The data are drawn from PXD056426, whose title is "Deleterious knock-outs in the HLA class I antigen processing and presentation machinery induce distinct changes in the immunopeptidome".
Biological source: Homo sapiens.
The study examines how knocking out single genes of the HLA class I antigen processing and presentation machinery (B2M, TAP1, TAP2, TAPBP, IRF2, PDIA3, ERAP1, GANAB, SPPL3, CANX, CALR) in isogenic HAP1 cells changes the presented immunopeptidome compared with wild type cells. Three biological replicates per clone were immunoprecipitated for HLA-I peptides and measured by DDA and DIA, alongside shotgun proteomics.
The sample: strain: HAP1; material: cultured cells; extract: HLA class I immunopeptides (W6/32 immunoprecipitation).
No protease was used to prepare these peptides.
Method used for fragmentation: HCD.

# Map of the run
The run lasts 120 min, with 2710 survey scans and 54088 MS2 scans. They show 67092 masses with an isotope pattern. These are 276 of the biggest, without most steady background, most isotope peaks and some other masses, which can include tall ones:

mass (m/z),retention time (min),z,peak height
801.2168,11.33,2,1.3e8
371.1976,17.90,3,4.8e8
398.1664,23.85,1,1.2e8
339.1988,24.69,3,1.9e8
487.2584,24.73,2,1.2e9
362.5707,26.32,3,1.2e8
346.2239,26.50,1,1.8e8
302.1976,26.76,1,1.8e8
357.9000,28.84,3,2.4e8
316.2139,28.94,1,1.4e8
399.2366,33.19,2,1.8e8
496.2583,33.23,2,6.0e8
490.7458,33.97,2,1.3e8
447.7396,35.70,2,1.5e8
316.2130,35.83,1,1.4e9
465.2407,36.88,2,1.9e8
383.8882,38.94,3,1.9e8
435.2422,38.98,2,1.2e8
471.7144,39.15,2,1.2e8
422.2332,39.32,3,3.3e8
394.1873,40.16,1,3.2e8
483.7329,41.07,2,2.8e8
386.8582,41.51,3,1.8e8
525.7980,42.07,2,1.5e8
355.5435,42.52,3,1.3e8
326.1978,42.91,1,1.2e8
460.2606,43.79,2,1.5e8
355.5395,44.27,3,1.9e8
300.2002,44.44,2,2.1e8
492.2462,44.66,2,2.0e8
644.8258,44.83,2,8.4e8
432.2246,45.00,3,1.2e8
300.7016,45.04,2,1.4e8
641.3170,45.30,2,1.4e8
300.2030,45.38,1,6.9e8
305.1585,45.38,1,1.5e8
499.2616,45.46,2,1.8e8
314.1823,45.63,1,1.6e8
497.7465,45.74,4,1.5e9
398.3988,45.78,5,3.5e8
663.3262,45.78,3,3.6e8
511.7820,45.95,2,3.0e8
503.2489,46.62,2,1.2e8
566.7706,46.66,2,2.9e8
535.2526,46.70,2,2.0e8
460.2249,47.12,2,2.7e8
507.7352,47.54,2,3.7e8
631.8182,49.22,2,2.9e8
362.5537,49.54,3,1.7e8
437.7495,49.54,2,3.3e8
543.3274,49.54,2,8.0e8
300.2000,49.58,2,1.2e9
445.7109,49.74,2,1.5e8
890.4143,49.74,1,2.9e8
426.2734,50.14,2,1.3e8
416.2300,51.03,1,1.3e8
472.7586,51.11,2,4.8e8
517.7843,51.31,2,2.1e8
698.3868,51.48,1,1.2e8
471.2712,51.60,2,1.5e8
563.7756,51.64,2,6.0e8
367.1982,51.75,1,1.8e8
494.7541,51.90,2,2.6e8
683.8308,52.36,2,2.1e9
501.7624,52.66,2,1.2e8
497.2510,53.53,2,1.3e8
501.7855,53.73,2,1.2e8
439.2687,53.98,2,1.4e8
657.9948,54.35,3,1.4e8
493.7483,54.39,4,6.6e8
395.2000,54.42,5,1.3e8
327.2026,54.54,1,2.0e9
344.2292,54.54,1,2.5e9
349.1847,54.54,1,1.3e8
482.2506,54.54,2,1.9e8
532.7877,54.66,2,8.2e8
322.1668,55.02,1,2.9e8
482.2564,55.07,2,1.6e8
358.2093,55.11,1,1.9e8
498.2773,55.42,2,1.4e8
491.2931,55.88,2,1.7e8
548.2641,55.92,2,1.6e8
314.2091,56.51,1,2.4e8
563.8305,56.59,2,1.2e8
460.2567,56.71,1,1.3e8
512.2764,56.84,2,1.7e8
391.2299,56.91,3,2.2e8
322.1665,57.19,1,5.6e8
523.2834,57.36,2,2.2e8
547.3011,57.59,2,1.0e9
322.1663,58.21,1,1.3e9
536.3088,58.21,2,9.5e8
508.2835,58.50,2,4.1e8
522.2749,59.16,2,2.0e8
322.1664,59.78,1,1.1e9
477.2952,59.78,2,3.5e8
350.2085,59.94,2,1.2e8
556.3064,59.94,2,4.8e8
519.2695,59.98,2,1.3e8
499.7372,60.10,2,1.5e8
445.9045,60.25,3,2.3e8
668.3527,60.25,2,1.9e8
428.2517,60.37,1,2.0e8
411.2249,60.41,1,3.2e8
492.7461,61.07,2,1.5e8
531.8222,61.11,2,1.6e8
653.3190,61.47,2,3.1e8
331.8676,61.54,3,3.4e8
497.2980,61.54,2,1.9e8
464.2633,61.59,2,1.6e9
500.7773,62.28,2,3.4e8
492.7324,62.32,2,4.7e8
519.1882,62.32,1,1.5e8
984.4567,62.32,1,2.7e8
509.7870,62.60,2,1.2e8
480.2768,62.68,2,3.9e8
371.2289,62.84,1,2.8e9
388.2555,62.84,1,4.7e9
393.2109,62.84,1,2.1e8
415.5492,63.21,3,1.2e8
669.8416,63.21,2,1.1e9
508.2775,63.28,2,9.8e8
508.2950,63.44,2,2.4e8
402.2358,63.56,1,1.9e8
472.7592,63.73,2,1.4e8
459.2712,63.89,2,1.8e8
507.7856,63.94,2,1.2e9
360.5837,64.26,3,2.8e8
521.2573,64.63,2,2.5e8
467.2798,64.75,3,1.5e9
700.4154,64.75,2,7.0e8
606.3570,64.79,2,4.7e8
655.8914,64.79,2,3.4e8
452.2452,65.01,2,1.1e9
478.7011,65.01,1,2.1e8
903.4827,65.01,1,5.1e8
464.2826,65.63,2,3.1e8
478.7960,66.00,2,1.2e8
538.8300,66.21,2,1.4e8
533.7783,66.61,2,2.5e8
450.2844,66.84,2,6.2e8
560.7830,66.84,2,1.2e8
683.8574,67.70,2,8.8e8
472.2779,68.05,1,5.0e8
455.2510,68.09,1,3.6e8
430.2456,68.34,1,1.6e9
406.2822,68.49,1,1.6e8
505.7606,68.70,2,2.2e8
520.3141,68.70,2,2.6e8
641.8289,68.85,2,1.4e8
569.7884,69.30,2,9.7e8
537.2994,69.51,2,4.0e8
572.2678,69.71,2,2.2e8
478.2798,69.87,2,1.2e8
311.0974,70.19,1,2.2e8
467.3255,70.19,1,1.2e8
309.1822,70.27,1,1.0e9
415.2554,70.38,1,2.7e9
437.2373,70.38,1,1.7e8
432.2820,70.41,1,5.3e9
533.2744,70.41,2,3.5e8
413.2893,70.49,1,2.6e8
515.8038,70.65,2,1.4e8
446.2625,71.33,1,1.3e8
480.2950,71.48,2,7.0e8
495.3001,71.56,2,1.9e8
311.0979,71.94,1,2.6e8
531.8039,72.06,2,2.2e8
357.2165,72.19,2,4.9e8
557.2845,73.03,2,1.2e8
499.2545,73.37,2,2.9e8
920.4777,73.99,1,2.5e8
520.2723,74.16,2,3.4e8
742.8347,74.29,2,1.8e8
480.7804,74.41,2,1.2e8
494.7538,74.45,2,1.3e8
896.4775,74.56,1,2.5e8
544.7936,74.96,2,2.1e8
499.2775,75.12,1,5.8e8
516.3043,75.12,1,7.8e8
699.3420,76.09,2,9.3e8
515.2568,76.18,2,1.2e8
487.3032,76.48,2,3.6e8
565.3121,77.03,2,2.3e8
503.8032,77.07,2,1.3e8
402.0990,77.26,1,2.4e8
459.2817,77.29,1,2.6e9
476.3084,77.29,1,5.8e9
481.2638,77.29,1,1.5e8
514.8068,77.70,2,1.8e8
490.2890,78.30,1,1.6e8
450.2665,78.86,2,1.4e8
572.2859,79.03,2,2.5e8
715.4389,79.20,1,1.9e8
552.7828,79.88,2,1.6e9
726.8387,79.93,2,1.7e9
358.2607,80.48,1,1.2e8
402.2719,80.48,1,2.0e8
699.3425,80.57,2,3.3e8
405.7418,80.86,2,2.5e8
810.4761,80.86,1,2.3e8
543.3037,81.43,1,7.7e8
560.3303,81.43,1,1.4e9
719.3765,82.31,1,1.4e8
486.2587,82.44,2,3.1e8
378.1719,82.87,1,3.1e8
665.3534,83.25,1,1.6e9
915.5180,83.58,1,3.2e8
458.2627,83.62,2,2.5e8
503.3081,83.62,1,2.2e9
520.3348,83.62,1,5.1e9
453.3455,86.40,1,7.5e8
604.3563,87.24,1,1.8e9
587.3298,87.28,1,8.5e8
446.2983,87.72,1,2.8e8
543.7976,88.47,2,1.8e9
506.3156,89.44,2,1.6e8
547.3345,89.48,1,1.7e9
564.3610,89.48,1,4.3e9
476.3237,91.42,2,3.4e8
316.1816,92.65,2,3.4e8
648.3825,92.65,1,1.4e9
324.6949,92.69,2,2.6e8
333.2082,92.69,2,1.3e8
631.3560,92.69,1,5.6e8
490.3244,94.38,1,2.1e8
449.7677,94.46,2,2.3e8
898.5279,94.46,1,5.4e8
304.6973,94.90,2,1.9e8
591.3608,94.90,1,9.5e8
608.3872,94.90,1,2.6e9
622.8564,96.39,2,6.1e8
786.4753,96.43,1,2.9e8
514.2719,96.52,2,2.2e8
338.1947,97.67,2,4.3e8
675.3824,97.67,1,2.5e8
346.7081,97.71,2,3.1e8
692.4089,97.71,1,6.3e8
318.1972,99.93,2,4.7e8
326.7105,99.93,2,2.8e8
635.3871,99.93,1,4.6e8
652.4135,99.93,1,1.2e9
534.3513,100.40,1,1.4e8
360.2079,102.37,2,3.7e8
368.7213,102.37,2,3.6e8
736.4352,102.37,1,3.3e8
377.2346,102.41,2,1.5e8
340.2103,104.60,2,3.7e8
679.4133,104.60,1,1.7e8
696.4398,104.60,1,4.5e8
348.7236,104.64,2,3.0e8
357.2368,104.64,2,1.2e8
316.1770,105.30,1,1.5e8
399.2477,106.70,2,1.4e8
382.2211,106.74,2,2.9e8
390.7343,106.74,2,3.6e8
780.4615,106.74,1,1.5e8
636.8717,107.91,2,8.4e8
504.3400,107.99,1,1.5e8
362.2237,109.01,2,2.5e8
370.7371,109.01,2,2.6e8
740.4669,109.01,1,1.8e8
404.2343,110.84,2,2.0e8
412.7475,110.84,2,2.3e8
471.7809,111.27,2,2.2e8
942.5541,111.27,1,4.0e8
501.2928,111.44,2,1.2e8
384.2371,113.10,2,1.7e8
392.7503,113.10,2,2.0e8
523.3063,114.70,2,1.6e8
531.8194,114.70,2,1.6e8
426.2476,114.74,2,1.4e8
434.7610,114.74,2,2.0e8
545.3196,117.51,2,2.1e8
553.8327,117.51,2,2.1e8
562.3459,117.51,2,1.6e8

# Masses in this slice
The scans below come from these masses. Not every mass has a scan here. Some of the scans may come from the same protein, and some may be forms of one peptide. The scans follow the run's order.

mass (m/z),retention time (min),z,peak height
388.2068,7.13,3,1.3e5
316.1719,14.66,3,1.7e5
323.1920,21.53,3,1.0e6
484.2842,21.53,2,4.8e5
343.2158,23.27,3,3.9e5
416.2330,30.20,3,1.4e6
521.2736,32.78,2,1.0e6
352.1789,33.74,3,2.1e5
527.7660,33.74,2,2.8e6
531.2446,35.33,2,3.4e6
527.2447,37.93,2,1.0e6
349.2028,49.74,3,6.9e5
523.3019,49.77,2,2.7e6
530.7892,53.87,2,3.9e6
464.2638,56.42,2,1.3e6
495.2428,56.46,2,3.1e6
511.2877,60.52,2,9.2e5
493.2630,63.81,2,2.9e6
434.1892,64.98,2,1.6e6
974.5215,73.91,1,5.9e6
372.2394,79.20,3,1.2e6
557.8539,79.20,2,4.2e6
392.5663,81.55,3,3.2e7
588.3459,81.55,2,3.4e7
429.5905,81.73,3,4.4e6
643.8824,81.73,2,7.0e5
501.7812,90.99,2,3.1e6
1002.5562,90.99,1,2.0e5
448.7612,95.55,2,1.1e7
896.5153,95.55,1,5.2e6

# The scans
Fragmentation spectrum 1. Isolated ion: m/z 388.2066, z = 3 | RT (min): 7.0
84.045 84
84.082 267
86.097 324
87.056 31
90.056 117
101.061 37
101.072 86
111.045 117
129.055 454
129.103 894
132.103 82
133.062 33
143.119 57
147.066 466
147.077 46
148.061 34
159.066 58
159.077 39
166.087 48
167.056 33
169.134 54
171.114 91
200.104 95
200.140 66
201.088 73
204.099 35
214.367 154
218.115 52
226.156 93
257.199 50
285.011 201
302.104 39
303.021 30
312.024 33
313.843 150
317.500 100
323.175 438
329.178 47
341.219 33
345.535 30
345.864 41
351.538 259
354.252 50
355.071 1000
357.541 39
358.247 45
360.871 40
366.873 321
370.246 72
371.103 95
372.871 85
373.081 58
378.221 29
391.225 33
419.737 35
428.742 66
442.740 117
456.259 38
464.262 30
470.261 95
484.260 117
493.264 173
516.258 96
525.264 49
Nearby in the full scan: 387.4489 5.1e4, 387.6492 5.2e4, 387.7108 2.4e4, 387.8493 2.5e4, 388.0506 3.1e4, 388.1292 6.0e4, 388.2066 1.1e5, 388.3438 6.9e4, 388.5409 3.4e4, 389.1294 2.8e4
Peptide candidates: unassigned

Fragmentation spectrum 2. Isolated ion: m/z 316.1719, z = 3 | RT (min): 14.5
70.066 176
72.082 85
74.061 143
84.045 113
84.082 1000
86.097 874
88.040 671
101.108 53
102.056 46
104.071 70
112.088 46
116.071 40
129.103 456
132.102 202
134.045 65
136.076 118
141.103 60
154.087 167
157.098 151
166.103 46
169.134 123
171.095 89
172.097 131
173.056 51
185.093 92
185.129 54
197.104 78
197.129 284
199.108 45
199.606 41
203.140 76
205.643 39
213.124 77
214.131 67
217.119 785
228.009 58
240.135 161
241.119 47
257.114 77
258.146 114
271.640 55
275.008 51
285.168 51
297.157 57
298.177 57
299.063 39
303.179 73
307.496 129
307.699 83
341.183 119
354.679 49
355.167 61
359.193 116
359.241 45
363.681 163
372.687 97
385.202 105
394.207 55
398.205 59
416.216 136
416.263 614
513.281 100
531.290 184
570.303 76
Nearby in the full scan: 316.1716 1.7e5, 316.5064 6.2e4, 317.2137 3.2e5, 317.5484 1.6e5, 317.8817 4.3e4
Peptide candidates:
#1 KETGDGRAL (prob. 99%)
Explained peaks: 74.061 -> imm T | 84.045 -> imm E-H2O | 84.082 -> imm K-NH3 | 86.097 -> imm L/I | 88.040 -> imm D | 101.108 -> a1 | 102.056 -> imm E | 112.088 -> imm R-NH3 | 132.102 -> y1 | 171.095 -> b3-H2O++ | 185.129 -> y2-H2O | 199.606 -> b4-H2O++ | 203.140 -> y2 | 240.135 -> b2-H2O | 241.119 -> b2-NH3 | 258.146 -> b2 | 285.168 -> internal GRA | 341.183 -> b3-H2O | 359.193 -> b3 | 359.241 -> y3 | 363.681 -> b7-H2O++ | 372.687 -> b7++ | 398.205 -> b4-H2O | 416.216 -> b4 | 416.263 -> y4 | 513.281 -> y5-H2O | 531.290 -> y5 | 570.303 -> y6-H2O

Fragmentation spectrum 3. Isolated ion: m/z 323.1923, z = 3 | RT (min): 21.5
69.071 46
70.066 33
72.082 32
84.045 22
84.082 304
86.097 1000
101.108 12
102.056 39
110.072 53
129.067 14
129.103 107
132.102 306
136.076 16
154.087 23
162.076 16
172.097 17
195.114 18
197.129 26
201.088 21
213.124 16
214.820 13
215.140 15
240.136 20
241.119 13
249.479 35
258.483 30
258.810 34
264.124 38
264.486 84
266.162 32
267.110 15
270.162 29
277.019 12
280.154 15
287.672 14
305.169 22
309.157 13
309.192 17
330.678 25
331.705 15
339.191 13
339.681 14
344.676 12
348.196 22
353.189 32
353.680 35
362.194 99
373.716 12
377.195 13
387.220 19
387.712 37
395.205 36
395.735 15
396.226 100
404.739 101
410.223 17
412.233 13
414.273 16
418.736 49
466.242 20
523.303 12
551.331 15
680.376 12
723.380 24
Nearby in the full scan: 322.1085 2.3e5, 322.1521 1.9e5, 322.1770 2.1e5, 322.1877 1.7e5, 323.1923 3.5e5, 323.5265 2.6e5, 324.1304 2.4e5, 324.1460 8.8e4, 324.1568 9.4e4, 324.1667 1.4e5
Peptide candidates:
#1 KEHKAEIL (prob. 95%)
Explained peaks: 84.045 -> imm E-H2O | 84.082 -> imm K-NH3 | 86.097 -> imm L/I | 101.108 -> a1 | 102.056 -> imm E | 110.072 -> imm H | 132.102 -> y1 | 201.088 -> internal AE | 240.136 -> b2-H2O | 241.119 -> b2-NH3 | 266.162 -> internal HK | 267.110 -> internal EH | 353.189 -> b6-H2O++ | 353.680 -> b6-NH3++ | 362.194 -> b6++ | 377.195 -> b3-H2O | 395.205 -> b3 | 410.223 -> b7-NH3++ | 418.736 -> b7++ | 466.242 -> internal EHKA | 523.303 -> b4 | 723.380 -> b6

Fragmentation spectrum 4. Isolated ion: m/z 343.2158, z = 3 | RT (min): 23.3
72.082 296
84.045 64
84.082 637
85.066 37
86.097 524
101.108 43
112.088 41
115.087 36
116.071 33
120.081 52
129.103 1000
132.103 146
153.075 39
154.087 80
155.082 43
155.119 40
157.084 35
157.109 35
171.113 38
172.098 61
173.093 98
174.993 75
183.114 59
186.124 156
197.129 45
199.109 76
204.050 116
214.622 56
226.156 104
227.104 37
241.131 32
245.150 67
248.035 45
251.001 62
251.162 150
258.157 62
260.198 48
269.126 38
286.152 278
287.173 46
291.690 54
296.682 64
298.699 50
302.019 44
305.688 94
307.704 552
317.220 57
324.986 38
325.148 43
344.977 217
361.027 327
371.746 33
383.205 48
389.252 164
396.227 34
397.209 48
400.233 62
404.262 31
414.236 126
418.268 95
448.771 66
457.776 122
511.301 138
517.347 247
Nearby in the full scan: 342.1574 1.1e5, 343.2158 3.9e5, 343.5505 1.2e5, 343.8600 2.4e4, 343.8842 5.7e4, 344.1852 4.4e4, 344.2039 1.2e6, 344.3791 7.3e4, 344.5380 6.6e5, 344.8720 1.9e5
Peptide candidates:
#1 REPKVTGKL (prob. 99%)
Explained peaks: 72.082 -> imm V | 84.045 -> imm E-H2O | 84.082 -> imm K-NH3 | 86.097 -> imm L/I | 101.108 -> imm K | 112.088 -> imm R-NH3 | 132.103 -> y1 | 258.157 -> a2 | 260.198 -> y2 | 269.126 -> b2-NH3 | 286.152 -> b2 | 287.173 -> internal TGK | 296.682 -> b5-H2O++ | 305.688 -> b5++ | 317.220 -> y3 | 371.746 -> y7++ | 383.205 -> b3 | 418.268 -> y4 | 448.771 -> b8++ | 511.301 -> b4

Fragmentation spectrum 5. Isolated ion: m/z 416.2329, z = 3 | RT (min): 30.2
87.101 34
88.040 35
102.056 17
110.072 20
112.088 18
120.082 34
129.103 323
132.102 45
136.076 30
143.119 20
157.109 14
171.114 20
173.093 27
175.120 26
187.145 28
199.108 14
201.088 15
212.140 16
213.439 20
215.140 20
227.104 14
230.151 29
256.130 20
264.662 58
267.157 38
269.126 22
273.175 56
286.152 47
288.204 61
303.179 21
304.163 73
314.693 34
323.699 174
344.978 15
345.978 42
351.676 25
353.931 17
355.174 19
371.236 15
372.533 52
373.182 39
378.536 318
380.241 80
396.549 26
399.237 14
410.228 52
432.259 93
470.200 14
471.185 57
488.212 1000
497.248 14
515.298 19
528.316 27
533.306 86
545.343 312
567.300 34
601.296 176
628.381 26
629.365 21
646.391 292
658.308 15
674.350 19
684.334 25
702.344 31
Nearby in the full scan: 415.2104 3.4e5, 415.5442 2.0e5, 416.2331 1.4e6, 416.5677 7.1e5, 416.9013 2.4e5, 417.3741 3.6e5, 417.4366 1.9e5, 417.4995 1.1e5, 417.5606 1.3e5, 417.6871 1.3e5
Peptide candidates:
#1 RESDITKERI (prob. 99%)
Explained peaks: 88.040 -> imm D | 102.056 -> imm E | 112.088 -> imm R-NH3 | 132.102 -> y1 | 187.145 -> internal IT-CO | 212.140 -> internal TK-H2O | 215.140 -> internal IT | 230.151 -> internal TK | 264.662 -> y4-NH3++ | 269.126 -> b2-NH3 | 273.175 -> y4++ | 286.152 -> b2 | 288.204 -> y2 | 314.693 -> y5-H2O++ | 323.699 -> y5++ | 351.676 -> b6++ | 355.174 -> b3-H2O | 371.236 -> y6-H2O++ | 373.182 -> b3 | 380.241 -> y6++ | 399.237 -> y3-H2O | 410.228 -> precursor-H2O+++ | 470.200 -> b4-H2O | 471.185 -> b4-NH3 | 488.212 -> b4 | 515.298 -> internal TKER | 528.316 -> y4-NH3 | 545.343 -> y4 | 601.296 -> b5 | 628.381 -> y5-H2O | 629.365 -> y5-NH3 | 646.391 -> y5 | 674.350 -> a6 | 684.334 -> b6-H2O | 702.344 -> b6

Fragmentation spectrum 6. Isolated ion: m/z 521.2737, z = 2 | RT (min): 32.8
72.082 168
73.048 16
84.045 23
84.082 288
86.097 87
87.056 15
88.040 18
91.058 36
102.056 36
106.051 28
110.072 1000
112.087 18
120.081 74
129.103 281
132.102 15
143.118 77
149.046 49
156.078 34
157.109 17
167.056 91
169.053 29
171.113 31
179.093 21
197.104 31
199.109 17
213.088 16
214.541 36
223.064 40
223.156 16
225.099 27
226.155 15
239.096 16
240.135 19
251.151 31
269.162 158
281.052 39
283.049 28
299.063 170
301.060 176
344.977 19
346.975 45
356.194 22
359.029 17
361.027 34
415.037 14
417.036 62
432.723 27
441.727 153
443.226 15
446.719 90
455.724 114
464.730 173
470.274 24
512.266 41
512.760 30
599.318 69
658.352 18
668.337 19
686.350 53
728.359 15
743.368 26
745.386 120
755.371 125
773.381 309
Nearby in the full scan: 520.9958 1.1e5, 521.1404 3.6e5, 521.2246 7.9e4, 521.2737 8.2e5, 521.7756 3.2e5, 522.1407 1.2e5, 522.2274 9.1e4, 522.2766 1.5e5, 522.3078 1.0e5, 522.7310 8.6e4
Peptide candidates:
#1 REALESSHL (prob. 99%)
Explained peaks: 84.045 -> imm E-H2O | 86.097 -> imm L/I | 102.056 -> imm E | 110.072 -> imm H | 112.087 -> imm R-NH3 | 132.102 -> y1 | 197.104 -> internal SH-CO | 225.099 -> internal SH | 251.151 -> y2-H2O | 269.162 -> y2 | 356.194 -> y3 | 443.226 -> y4 | 446.719 -> b8-H2O++ | 455.724 -> b8++ | 470.274 -> b4 | 512.266 -> precursor-H2O++ | 512.760 -> precursor-NH3++ | 599.318 -> b5 | 658.352 -> a6 | 668.337 -> b6-H2O | 686.350 -> b6 | 745.386 -> a7 | 755.371 -> b7-H2O | 773.381 -> b7

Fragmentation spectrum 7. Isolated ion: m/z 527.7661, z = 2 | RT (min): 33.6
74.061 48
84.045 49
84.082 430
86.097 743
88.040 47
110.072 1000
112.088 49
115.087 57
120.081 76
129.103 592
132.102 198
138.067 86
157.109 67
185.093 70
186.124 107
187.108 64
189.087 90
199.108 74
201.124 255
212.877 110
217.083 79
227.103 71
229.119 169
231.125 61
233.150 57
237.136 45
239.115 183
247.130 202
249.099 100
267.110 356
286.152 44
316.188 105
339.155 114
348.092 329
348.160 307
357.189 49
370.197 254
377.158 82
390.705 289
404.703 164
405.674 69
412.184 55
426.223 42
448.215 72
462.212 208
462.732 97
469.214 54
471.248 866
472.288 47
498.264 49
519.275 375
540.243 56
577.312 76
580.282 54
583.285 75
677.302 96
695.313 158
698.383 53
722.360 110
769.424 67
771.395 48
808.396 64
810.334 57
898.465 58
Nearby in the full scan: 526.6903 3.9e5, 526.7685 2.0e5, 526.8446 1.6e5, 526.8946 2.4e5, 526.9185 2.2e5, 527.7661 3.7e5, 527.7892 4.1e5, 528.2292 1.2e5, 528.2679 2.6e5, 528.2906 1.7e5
Peptide candidates:
#1 HEQGKDIDL (prob. 99%)
Explained peaks: 84.045 -> imm E-H2O | 84.082 -> imm K-NH3 | 86.097 -> imm L/I | 88.040 -> imm D | 110.072 -> imm H | 132.102 -> y1 | 186.124 -> internal GK | 229.119 -> y2-H2O | 239.115 -> a2 | 247.130 -> y2 | 249.099 -> b2-H2O | 267.110 -> b2 | 339.155 -> b6-H2O++ | 348.160 -> b6++ | 377.158 -> b3-H2O | 404.703 -> b7++ | 462.212 -> b8++ | 580.282 -> b5 | 677.302 -> b6-H2O | 695.313 -> b6 | 771.395 -> y7-NH3 | 808.396 -> b7
Another precursor seems to contribute: REAPERPSL (2+, m/z 527.79): 286.152 -> b2 | 316.188 -> y3 | 357.189 -> b3 | 472.288 -> y4 | 583.285 -> b5 | 698.383 -> y6 | 769.424 -> y7 | 898.465 -> y8

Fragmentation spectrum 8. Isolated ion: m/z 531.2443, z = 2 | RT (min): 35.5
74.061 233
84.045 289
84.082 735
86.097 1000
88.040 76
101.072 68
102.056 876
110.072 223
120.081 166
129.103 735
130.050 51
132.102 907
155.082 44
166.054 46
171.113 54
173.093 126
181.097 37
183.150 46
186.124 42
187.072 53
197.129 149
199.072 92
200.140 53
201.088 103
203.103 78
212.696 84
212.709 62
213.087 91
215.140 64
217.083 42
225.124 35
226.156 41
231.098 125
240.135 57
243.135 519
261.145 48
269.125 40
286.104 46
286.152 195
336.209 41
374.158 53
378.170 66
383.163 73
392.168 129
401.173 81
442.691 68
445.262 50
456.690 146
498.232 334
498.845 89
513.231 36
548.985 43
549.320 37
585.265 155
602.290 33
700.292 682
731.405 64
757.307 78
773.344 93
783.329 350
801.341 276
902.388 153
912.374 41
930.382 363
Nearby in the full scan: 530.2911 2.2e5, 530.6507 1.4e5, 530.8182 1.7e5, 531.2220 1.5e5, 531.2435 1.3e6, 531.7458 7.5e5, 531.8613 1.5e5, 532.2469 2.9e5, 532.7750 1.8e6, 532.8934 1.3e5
Peptide candidates:
#1 REPDSDTEL (prob. 99%)
Explained peaks: 74.061 -> imm T | 84.045 -> imm E-H2O | 86.097 -> imm L/I | 88.040 -> imm D | 102.056 -> imm E | 132.102 -> y1 | 199.072 -> internal DT-H2O | 203.103 -> internal TE-CO | 213.087 -> internal PD | 217.083 -> internal DT | 231.098 -> internal TE | 243.135 -> y2-H2O | 261.145 -> y2 | 269.125 -> b2-NH3 | 286.152 -> b2 | 392.168 -> b7-H2O++ | 401.173 -> b7++ | 456.690 -> b8-H2O++ | 498.232 -> b4 | 585.265 -> b5 | 700.292 -> b6 | 773.344 -> a7 | 783.329 -> b7-H2O | 801.341 -> b7 | 902.388 -> a8 | 912.374 -> b8-H2O | 930.382 -> b8

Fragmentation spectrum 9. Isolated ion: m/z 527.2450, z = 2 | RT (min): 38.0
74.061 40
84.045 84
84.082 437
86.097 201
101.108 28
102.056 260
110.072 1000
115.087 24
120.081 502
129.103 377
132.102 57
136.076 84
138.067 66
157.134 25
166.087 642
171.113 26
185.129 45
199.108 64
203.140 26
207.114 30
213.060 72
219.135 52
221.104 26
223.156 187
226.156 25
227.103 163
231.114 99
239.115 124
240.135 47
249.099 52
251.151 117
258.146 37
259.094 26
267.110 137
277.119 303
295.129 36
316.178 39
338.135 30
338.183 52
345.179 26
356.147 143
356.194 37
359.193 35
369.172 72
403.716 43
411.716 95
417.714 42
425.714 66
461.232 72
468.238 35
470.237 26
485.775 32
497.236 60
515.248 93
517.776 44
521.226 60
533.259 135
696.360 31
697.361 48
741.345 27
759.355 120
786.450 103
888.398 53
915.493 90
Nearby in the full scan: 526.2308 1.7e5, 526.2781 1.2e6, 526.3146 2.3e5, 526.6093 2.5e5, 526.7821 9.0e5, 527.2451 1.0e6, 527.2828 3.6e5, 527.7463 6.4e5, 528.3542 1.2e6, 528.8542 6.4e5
Peptide candidates:
#1 KESSTPEEF (prob. 99%)
Explained peaks: 74.061 -> imm T | 84.045 -> imm E-H2O | 84.082 -> imm K-NH3 | 101.108 -> a1 | 102.056 -> imm E | 120.081 -> imm F | 166.087 -> y1 | 240.135 -> b2-H2O | 258.146 -> b2 | 277.119 -> y2-H2O | 295.129 -> y2 | 338.135 -> internal PEE-H2O | 345.179 -> b3 | 356.147 -> internal PEE | 515.248 -> b5-H2O | 521.226 -> y4 | 533.259 -> b5 | 741.345 -> b7-H2O | 759.355 -> b7 | 888.398 -> b8

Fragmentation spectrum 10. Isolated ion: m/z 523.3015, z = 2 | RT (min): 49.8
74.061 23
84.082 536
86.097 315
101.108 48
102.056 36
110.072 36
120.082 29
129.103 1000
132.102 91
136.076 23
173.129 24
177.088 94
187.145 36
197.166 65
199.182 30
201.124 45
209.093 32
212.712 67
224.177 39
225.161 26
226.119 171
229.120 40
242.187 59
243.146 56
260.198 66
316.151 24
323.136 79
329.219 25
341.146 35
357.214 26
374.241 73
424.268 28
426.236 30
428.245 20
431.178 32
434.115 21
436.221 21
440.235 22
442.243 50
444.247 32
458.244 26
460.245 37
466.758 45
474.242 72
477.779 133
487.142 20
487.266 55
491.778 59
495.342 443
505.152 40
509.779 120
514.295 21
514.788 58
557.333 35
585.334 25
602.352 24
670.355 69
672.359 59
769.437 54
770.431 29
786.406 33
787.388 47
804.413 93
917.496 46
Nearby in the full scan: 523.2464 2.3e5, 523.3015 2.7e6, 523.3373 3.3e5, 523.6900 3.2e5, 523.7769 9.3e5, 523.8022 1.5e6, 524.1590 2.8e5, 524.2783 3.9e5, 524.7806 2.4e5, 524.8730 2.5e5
Peptide candidates:
#1 KLSDLDNKL (prob. 99%)
Explained peaks: 84.082 -> imm K-NH3 | 86.097 -> imm L/I | 101.108 -> a1 | 132.102 -> y1 | 224.177 -> b2-H2O | 225.161 -> b2-NH3 | 242.187 -> b2 | 260.198 -> y2 | 316.151 -> internal LSD | 329.219 -> b3 | 357.214 -> y3-NH3 | 374.241 -> y3 | 426.236 -> b4-H2O | 431.178 -> internal SDLD | 444.247 -> b4 | 514.295 -> precursor-H2O++ | 514.788 -> precursor-NH3++ | 557.333 -> b5 | 602.352 -> y5 | 672.359 -> b6 | 786.406 -> b7 | 787.388 -> y7-NH3 | 804.413 -> y7 | 917.496 -> y8

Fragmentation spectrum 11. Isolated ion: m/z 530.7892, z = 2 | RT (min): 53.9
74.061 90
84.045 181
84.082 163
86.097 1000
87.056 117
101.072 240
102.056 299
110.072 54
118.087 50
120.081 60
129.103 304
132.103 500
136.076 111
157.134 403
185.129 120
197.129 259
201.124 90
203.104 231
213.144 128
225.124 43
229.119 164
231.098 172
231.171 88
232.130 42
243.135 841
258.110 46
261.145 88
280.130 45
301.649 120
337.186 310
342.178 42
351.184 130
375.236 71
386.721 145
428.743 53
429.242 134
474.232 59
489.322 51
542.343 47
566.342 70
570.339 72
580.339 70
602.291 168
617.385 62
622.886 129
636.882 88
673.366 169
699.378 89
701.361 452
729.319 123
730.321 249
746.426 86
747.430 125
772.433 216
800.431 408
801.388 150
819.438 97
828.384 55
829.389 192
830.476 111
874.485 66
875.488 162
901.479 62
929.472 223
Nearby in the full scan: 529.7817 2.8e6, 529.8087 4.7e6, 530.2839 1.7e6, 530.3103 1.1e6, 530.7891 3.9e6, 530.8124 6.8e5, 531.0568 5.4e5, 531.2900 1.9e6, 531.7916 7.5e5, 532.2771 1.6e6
Peptide candidates:
#1 TESRQVVEL (prob. 99%)
Explained peaks: 74.061 -> a1 | 84.045 -> imm E-H2O | 86.097 -> imm L/I | 101.072 -> imm Q | 102.056 -> imm E | 132.103 -> y1 | 201.124 -> internal VE-CO | 203.104 -> a2 | 229.119 -> internal VE | 231.098 -> b2 | 243.135 -> y2-H2O | 261.145 -> y2 | 301.649 -> b5++ | 342.178 -> b6-H2O++ | 351.184 -> b6++ | 474.232 -> b4 | 602.291 -> b5 | 673.366 -> a6 | 701.361 -> b6 | 772.433 -> a7 | 800.431 -> b7 | 830.476 -> y7 | 901.479 -> a8 | 929.472 -> b8

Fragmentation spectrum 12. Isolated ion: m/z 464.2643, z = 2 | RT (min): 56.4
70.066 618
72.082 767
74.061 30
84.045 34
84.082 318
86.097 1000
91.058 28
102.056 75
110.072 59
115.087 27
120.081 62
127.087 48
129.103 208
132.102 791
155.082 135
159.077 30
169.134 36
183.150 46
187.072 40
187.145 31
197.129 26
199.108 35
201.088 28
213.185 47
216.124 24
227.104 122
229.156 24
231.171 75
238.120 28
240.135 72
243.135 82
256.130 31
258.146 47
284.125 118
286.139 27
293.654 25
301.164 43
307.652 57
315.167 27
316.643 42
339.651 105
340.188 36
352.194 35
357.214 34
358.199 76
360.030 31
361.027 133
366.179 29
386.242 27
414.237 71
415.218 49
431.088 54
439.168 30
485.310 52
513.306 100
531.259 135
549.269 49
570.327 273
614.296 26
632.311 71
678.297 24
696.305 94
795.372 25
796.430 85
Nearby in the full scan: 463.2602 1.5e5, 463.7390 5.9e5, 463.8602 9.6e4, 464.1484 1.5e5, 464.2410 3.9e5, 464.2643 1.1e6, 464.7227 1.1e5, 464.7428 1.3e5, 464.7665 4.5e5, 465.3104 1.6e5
Peptide candidates:
#1 KEGVVGPEL (prob. 99%)
Explained peaks: 70.066 -> imm P | 72.082 -> imm V | 84.045 -> imm E-H2O | 84.082 -> imm K-NH3 | 86.097 -> imm L/I | 102.056 -> imm E | 127.087 -> internal GP-CO | 132.102 -> y1 | 155.082 -> internal GP | 159.077 -> internal EG-CO | 187.072 -> internal EG | 199.108 -> b4-NH3++ | 227.104 -> internal PE | 240.135 -> b2-H2O | 243.135 -> y2-H2O | 258.146 -> b2 | 284.125 -> internal GPE | 286.139 -> internal EGV | 315.167 -> b3 | 340.188 -> y3-H2O | 358.199 -> y3 | 386.242 -> a4 | 414.237 -> b4 | 415.218 -> y4 | 485.310 -> a5 | 513.306 -> b5 | 570.327 -> b6 | 796.430 -> b8

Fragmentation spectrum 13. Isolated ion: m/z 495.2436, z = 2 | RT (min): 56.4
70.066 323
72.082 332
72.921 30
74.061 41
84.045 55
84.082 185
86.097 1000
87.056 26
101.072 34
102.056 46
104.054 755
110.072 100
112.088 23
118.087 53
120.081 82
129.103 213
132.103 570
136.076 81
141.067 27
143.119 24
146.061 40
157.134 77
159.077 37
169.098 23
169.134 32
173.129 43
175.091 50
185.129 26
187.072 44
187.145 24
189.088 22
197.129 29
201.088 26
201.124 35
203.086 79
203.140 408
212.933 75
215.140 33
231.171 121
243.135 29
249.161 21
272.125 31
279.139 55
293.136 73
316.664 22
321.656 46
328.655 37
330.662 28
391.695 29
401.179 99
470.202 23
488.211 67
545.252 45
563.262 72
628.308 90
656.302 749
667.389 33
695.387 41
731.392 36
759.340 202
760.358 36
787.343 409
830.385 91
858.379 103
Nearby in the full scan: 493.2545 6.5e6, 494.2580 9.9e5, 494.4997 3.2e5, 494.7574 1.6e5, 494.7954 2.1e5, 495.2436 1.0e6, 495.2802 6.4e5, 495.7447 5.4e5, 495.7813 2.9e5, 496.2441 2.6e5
Peptide candidates:
#1 REDSPAMAL (prob. 99%)
Explained peaks: 70.066 -> imm P | 84.045 -> imm E-H2O | 86.097 -> imm L/I | 102.056 -> imm E | 104.054 -> imm M | 112.088 -> imm R-NH3 | 132.103 -> y1 | 169.098 -> internal PA | 175.091 -> internal AM-CO | 185.129 -> y2-H2O | 203.086 -> internal AM | 203.140 -> y2 | 293.136 -> b5++ | 328.655 -> b6++ | 401.179 -> b3 | 470.202 -> b4-H2O | 488.211 -> b4 | 628.308 -> a6 | 656.302 -> b6 | 787.343 -> b7 | 830.385 -> a8 | 858.379 -> b8

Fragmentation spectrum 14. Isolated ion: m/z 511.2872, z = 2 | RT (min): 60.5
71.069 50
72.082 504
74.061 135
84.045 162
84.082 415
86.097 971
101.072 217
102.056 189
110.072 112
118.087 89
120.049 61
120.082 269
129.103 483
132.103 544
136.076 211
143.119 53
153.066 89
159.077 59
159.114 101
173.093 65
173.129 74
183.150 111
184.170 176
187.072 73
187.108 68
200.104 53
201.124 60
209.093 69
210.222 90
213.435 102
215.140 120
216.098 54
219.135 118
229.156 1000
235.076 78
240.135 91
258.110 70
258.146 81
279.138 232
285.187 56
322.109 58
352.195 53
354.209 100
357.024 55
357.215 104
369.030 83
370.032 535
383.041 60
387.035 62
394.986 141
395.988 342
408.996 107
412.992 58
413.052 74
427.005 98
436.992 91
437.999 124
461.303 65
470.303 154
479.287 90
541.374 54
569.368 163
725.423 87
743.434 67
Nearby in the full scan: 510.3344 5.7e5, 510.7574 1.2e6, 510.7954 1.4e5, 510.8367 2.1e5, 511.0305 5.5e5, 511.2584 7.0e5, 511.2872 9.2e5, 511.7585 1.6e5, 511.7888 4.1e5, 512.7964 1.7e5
Peptide candidates:
#1 KEVLVSSM[Oxidation]L (prob. 99%)
Explained peaks: 72.082 -> imm V | 84.045 -> imm E-H2O | 84.082 -> imm K-NH3 | 86.097 -> imm L/I | 102.056 -> imm E | 132.103 -> y1 | 215.140 -> y2-CH4SO | 240.135 -> b2-H2O | 258.146 -> b2 | 279.138 -> y2 | 285.187 -> b5++ | 322.109 -> internal SSM[Oxidation] | 357.215 -> b3 | 470.303 -> b4 | 479.287 -> precursor-CH4SO++ | 541.374 -> a5 | 569.368 -> b5 | 725.423 -> b7-H2O | 743.434 -> b7

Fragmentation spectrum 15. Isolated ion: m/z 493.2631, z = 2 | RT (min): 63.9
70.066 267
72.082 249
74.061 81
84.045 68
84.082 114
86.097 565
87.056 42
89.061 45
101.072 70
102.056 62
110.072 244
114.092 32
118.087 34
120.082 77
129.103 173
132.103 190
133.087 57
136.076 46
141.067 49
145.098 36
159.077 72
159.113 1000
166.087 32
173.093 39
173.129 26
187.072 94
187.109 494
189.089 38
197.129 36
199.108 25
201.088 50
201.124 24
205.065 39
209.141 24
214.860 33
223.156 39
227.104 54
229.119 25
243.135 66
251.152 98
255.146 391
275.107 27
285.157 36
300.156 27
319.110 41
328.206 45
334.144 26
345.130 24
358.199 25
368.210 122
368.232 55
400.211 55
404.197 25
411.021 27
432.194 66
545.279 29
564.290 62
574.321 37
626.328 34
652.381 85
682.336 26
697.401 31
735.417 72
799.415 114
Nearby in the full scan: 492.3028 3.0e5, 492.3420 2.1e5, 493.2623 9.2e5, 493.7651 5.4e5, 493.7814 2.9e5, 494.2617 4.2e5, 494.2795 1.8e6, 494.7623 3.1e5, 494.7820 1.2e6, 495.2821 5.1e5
Peptide candidates:
#1 SVM[Oxidation]GNIIHV (prob. 99%)
Explained peaks: 72.082 -> imm V | 86.097 -> imm L/I | 87.056 -> imm N | 110.072 -> imm H | 118.087 -> y1 | 159.113 -> a2 | 187.109 -> b2 | 205.065 -> internal M[Oxidation]G | 223.156 -> internal IH-CO | 251.152 -> internal IH | 255.146 -> y2 | 285.157 -> internal GNI | 319.110 -> internal M[Oxidation]GN | 334.144 -> b3 | 368.210 -> y7-CH4SO++ | 368.232 -> y3 | 400.211 -> y7++ | 432.194 -> internal M[Oxidation]GNI | 652.381 -> y6 | 735.417 -> y7-CH4SO | 799.415 -> y7

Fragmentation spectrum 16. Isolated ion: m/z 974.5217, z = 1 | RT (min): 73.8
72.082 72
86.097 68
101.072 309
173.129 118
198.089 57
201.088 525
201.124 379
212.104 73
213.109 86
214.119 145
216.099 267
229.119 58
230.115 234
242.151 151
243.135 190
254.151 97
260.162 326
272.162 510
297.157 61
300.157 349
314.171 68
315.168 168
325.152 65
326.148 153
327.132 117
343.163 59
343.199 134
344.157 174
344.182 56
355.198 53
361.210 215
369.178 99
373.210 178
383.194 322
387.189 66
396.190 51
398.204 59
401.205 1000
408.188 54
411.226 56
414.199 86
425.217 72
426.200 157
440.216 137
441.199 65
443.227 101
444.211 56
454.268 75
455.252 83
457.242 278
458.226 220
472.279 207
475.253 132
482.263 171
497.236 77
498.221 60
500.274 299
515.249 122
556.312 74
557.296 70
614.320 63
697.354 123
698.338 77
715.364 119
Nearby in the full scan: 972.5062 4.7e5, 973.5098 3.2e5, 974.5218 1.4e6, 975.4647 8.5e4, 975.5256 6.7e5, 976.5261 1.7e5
Peptide candidates:
#1 SLAEVNTQL (prob. 99%)
Explained peaks: 72.082 -> imm V | 86.097 -> imm L/I | 101.072 -> imm Q | 173.129 -> a2 | 198.089 -> internal NT-H2O | 201.088 -> internal AE | 201.124 -> b2 | 212.104 -> internal TQ-H2O | 214.119 -> internal VN | 216.099 -> internal NT | 229.119 -> internal EV | 230.115 -> internal TQ | 242.151 -> y2-H2O | 260.162 -> y2 | 272.162 -> b3 | 297.157 -> internal VNT-H2O | 300.157 -> internal AEV | 314.171 -> internal LAE | 315.168 -> internal VNT | 325.152 -> internal EVN-H2O | 326.148 -> internal NTQ-H2O | 343.163 -> internal EVN | 343.199 -> y3-H2O | 344.157 -> internal NTQ | 361.210 -> y3 | 373.210 -> a4 | 383.194 -> b4-H2O | 401.205 -> b4 | 414.199 -> internal AEVN | 443.227 -> internal VNTQ | 444.211 -> internal EVNT | 457.242 -> y4-H2O | 458.226 -> y4-NH3 | 472.279 -> a5 | 475.253 -> y4 | 482.263 -> b5-H2O | 500.274 -> b5 | 556.312 -> y5-H2O | 557.296 -> y5-NH3 | 614.320 -> b6 | 697.354 -> b7-H2O | 698.338 -> b7-NH3 | 715.364 -> b7

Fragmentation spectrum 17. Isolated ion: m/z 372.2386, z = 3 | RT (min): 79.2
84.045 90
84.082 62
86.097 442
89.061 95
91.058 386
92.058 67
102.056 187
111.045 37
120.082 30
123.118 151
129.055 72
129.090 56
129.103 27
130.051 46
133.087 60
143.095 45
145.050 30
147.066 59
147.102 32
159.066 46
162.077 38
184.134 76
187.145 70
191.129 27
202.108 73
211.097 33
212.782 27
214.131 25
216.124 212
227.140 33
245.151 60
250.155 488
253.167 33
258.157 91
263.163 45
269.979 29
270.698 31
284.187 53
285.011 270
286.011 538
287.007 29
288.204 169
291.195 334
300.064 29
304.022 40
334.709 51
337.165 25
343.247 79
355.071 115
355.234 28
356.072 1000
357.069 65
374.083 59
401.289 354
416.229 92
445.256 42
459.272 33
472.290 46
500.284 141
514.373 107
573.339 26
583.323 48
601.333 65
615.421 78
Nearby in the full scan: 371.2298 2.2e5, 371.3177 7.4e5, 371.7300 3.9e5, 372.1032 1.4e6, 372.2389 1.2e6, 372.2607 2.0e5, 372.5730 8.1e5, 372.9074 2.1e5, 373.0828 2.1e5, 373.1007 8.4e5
Peptide candidates:
#1 RTLETLIRL (prob. 99%)
Explained peaks: 84.045 -> imm E-H2O | 86.097 -> imm L/I | 102.056 -> imm E | 258.157 -> b2 | 288.204 -> y2 | 343.247 -> a3 | 401.289 -> y3 | 472.290 -> a4 | 500.284 -> b4 | 514.373 -> y4 | 573.339 -> a5 | 583.323 -> b5-H2O | 601.333 -> b5 | 615.421 -> y5

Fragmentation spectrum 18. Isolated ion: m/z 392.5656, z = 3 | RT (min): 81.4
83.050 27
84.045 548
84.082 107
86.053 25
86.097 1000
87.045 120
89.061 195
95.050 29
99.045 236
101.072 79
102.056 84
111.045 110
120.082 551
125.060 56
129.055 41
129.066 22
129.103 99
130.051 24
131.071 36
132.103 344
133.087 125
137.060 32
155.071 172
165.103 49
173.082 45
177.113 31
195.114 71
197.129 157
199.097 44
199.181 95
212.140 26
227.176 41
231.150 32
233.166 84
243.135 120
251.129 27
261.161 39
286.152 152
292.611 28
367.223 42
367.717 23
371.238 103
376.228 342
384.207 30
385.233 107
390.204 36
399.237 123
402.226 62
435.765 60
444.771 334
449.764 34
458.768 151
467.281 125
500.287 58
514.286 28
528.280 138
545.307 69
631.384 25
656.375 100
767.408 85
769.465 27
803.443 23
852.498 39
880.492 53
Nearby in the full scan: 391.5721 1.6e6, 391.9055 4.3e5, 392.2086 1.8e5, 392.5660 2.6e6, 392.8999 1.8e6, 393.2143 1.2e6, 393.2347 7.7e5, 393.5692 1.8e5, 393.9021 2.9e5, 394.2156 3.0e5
Peptide candidates:
#1 RELEKLFQL (prob. 99%)
Explained peaks: 84.045 -> imm E-H2O | 84.082 -> imm K-NH3 | 86.097 -> imm L/I | 101.072 -> imm Q | 102.056 -> imm E | 120.082 -> imm F | 132.103 -> y1 | 233.166 -> internal LF-CO | 243.135 -> y2-NH3 | 261.161 -> internal LF | 286.152 -> b2 | 371.238 -> a3 | 376.228 -> b6-H2O++ | 385.233 -> b6++ | 390.204 -> y3-NH3 | 399.237 -> b3 | 449.764 -> b7-H2O++ | 458.768 -> b7++ | 500.287 -> a4 | 514.286 -> b8-NH3++ | 528.280 -> b4 | 631.384 -> y5-NH3 | 656.375 -> b5 | 769.465 -> b6

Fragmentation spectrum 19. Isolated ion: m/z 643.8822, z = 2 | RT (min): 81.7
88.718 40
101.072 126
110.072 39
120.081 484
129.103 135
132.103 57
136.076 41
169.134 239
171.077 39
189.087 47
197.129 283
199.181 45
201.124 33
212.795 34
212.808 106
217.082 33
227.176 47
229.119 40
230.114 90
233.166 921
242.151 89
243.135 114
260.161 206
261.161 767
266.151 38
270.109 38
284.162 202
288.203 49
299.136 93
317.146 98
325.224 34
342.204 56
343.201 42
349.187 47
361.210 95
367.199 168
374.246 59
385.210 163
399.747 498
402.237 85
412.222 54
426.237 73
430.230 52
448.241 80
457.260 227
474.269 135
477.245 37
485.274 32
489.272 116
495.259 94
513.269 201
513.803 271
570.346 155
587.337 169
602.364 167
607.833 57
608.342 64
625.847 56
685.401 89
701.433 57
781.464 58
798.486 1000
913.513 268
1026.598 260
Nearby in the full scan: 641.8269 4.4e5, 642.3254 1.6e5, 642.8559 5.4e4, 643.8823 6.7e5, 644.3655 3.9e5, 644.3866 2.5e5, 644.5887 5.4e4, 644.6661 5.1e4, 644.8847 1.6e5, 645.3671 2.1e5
Peptide candidates:
#1 FLLDPVKGERL (prob. 99%)
Explained peaks: 120.081 -> imm F | 132.103 -> y1 | 169.134 -> internal PV-CO | 197.129 -> internal PV | 199.181 -> internal LL-CO | 201.124 -> internal LD-CO | 227.176 -> internal LL | 229.119 -> internal LD | 233.166 -> a2 | 261.161 -> b2 | 288.203 -> y2 | 325.224 -> internal PVK | 342.204 -> internal LLD | 374.246 -> b3 | 399.747 -> y7++ | 457.260 -> y8++ | 474.269 -> y4 | 489.272 -> b4 | 513.803 -> y9++ | 570.346 -> y10++ | 602.364 -> y5 | 685.401 -> b6 | 701.433 -> y6 | 781.464 -> y7-NH3 | 798.486 -> y7 | 913.513 -> y8 | 1026.598 -> y9

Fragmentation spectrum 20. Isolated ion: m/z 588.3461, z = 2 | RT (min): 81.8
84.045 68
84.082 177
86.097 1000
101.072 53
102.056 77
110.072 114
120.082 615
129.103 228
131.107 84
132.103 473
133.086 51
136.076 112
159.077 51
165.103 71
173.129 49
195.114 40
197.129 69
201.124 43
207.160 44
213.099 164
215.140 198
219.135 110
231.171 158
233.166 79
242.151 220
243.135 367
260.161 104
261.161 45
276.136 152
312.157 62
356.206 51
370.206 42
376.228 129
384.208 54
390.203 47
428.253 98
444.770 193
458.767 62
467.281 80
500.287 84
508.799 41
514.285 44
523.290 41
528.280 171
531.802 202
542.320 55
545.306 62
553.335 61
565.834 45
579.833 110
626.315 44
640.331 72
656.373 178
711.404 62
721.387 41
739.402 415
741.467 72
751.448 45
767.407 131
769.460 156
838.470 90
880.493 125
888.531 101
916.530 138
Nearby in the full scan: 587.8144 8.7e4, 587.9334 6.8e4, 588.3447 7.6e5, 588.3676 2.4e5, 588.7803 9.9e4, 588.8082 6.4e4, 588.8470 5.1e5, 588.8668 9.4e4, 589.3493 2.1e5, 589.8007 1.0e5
Same neutral mass as scan 18, at another charge and at about the same time. The peaks in common include scan 18's b4, b5, b6, b7++ and y1.
Peptide candidates:
#1 RELEKLFQL (prob. 99%)
Explained peaks: 84.045 -> imm E-H2O | 84.082 -> imm K-NH3 | 86.097 -> imm L/I | 101.072 -> imm Q | 102.056 -> imm E | 120.082 -> imm F | 132.103 -> y1 | 233.166 -> internal LF-CO | 242.151 -> y2-H2O | 243.135 -> y2-NH3 | 260.161 -> y2 | 261.161 -> internal LF | 276.136 -> internal FQ | 376.228 -> b6-H2O++ | 390.203 -> y3-NH3 | 458.767 -> b7++ | 500.287 -> a4 | 514.285 -> b8-NH3++ | 528.280 -> b4 | 579.833 -> precursor-NH3++ | 656.373 -> b5 | 741.467 -> a6 | 751.448 -> b6-H2O | 769.460 -> b6 | 888.531 -> a7 | 916.530 -> b7

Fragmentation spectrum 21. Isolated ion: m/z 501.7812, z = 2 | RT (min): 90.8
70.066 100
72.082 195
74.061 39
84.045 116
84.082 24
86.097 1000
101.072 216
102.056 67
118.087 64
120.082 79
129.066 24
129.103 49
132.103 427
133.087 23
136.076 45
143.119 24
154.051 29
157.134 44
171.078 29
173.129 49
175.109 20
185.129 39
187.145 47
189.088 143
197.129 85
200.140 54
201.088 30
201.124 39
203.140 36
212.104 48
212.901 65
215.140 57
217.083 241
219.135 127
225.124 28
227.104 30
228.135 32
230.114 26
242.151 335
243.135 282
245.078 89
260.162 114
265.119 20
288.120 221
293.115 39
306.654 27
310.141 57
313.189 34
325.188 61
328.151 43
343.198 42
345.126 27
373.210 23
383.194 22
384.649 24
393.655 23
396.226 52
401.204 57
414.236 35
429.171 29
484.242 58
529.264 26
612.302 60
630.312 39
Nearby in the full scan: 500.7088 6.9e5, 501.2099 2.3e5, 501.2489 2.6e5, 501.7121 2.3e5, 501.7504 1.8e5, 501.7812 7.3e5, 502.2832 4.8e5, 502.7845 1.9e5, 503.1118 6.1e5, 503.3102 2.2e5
Peptide candidates:
#1 SEALQTIQL (prob. 99%)
Explained peaks: 74.061 -> imm T | 84.045 -> imm E-H2O | 86.097 -> imm L/I | 101.072 -> imm Q | 102.056 -> imm E | 132.103 -> y1 | 157.134 -> internal AL-CO | 185.129 -> internal AL | 187.145 -> internal TI-CO | 189.088 -> a2 | 197.129 -> internal TI-H2O | 201.088 -> internal EA | 212.104 -> internal QT-H2O | 215.140 -> internal TI | 217.083 -> b2 | 230.114 -> internal QT | 242.151 -> y2-H2O | 243.135 -> y2-NH3 | 260.162 -> y2 | 288.120 -> b3 | 313.189 -> internal ALQ | 325.188 -> internal LQT-H2O | 343.198 -> internal LQT | 373.210 -> a4 | 383.194 -> b4-H2O | 401.204 -> b4 | 414.236 -> internal ALQT | 529.264 -> b5 | 612.302 -> b6-H2O | 630.312 -> b6

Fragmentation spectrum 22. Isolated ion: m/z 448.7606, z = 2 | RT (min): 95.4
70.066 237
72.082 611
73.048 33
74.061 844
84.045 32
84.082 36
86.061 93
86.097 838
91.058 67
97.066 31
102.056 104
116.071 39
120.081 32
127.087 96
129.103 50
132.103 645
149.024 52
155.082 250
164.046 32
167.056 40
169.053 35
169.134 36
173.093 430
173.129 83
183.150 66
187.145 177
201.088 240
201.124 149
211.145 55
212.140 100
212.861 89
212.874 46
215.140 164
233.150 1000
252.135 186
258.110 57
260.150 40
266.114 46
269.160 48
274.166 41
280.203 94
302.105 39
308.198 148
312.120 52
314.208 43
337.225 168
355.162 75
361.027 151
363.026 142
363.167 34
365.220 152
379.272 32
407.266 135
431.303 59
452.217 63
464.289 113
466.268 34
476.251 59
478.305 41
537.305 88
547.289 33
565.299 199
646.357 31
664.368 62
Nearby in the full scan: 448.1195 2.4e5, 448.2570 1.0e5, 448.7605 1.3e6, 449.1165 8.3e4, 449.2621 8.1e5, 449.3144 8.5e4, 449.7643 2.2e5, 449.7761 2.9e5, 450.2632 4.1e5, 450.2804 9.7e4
Peptide candidates:
#1 AEGPPIVTL (prob. 99%)
Explained peaks: 70.066 -> imm P | 72.082 -> imm V | 74.061 -> imm T | 84.045 -> imm E-H2O | 86.097 -> imm L/I | 102.056 -> imm E | 127.087 -> internal GP-CO | 132.103 -> y1 | 155.082 -> internal GP | 173.093 -> a2 | 173.129 -> internal VT-CO | 183.150 -> internal PI-CO | 201.088 -> b2 | 201.124 -> internal VT | 211.145 -> internal PI | 215.140 -> y2-H2O | 233.150 -> y2 | 252.135 -> internal GPP | 258.110 -> b3 | 308.198 -> internal PPI | 314.208 -> y3-H2O | 355.162 -> b4 | 365.220 -> internal GPPI | 407.266 -> internal PPIV | 452.217 -> b5 | 537.305 -> a6 | 547.289 -> b6-H2O | 565.299 -> b6 | 646.357 -> b7-H2O | 664.368 -> b7

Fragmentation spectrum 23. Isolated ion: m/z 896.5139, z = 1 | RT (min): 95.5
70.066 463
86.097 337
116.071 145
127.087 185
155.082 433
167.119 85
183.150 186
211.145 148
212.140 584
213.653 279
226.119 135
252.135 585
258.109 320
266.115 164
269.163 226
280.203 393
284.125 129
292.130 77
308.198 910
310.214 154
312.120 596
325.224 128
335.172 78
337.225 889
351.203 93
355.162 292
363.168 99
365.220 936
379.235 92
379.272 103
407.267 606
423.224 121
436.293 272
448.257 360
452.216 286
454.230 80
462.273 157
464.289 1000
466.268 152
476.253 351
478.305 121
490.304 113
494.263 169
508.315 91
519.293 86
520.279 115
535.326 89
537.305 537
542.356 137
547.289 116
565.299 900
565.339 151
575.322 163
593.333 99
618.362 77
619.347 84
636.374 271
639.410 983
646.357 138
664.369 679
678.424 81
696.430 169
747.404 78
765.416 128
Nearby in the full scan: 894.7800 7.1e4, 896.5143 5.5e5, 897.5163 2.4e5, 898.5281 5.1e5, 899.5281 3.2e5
The same neutral mass as scan 22, in a different charge state and at about the same time. Shared peaks include scan 22's b3, b4, b5, b6 and b7.
Peptide candidates:
#1 AEGPPIVTL (prob. 99%)
Explained peaks: 70.066 -> imm P | 86.097 -> imm L/I | 252.135 -> internal GPP | 258.109 -> b3 | 266.115 -> internal EGP-H2O | 284.125 -> internal EGP | 308.198 -> internal PPI | 310.214 -> internal PIV | 355.162 -> b4 | 365.220 -> internal GPPI | 407.267 -> internal PPIV | 452.216 -> b5 | 508.315 -> internal PPIVT | 537.305 -> a6 | 542.356 -> y5 | 547.289 -> b6-H2O | 565.299 -> b6 | 636.374 -> a7 | 639.410 -> y6 | 646.357 -> b7-H2O | 664.369 -> b7 | 678.424 -> y7-H2O | 696.430 -> y7 | 747.404 -> b8-H2O | 765.416 -> b8

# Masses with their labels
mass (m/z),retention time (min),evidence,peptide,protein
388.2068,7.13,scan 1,unknown,-
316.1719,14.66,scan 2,KETGDGRAL,MED14
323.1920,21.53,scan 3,KEHKAEIL,CIT
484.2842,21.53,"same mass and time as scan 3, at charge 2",KEHKAEIL,CIT
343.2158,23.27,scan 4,REPKVTGKL,NOP2
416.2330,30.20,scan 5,RESDITKERI,TCP1
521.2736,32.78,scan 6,REALESSHL,CEP250
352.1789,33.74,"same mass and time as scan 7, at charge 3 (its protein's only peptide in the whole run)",HEQGKDIDL,ELP3 (rests on one peptide)
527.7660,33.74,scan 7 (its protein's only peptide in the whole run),HEQGKDIDL,ELP3 (rests on one peptide)
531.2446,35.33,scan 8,REPDSDTEL,SETD1B
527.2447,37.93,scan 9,KESSTPEEF,CIT
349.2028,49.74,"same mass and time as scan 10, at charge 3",KLSDLDNKL,DST
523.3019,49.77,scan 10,KLSDLDNKL,DST
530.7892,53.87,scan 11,TESRQVVEL,CIT
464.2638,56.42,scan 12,KEGVVGPEL,PLEC
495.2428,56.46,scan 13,REDSPAMAL,MED14
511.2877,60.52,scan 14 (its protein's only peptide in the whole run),KEVLVSSM[Oxidation]L,TMEM39B (rests on one peptide)
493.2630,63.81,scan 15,SVM[Oxidation]GNIIHV,SETD1B
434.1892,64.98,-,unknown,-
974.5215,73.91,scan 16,SLAEVNTQL,CEP250
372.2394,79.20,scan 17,RTLETLIRL,MCM3
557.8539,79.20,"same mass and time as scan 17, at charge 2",RTLETLIRL,MCM3
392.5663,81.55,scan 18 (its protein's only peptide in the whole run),RELEKLFQL,PTTG1 (or a close relative) (rests on one peptide)
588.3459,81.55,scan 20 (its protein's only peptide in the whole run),RELEKLFQL,PTTG1 (or a close relative) (rests on one peptide)
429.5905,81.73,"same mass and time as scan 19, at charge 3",FLLDPVKGERL,PLEC
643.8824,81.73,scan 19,FLLDPVKGERL,PLEC
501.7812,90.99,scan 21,SEALQTIQL,DST
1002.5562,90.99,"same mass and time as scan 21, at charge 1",SEALQTIQL,DST
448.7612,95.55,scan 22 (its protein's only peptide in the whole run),AEGPPIVTL,CRAT (rests on one peptide)
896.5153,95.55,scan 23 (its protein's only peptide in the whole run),AEGPPIVTL,CRAT (rests on one peptide)

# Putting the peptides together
- Scans 2 and 13: 2 peptides of Mediator of RNA polymerase II transcription subunit 14 (MED14, O60244). These scans cover residues 257-265 and 578-586 of its 1454 residues.
- Scans 3, 9 and 11: 3 peptides of Citron Rho-interacting kinase (CIT, O14578). These scans cover residues 1083-1091, 1094-1101 and 1341-1349 of its 2027 residues.
- Scans 6 and 16: 2 peptides of Centrosome-associated protein CEP250 (CEP250, Q9BV73). These scans cover residues 112-120 and 546-554 of its 2442 residues.
- Scans 8 and 15: 2 peptides of Histone-lysine N-methyltransferase SETD1B (SETD1B, Q9UPS6). These scans cover residues 168-176 and 518-526 of its 1966 residues.
- Scans 10 and 21: 2 peptides of Dystonin (DST, Q03001). These scans cover residues 1489-1497 and 4751-4759 of its 7570 residues.
- Scans 12 and 19: 2 peptides of Plectin (PLEC, Q15149). These scans cover residues 2892-2900 and 3869-3879 of its 4684 residues.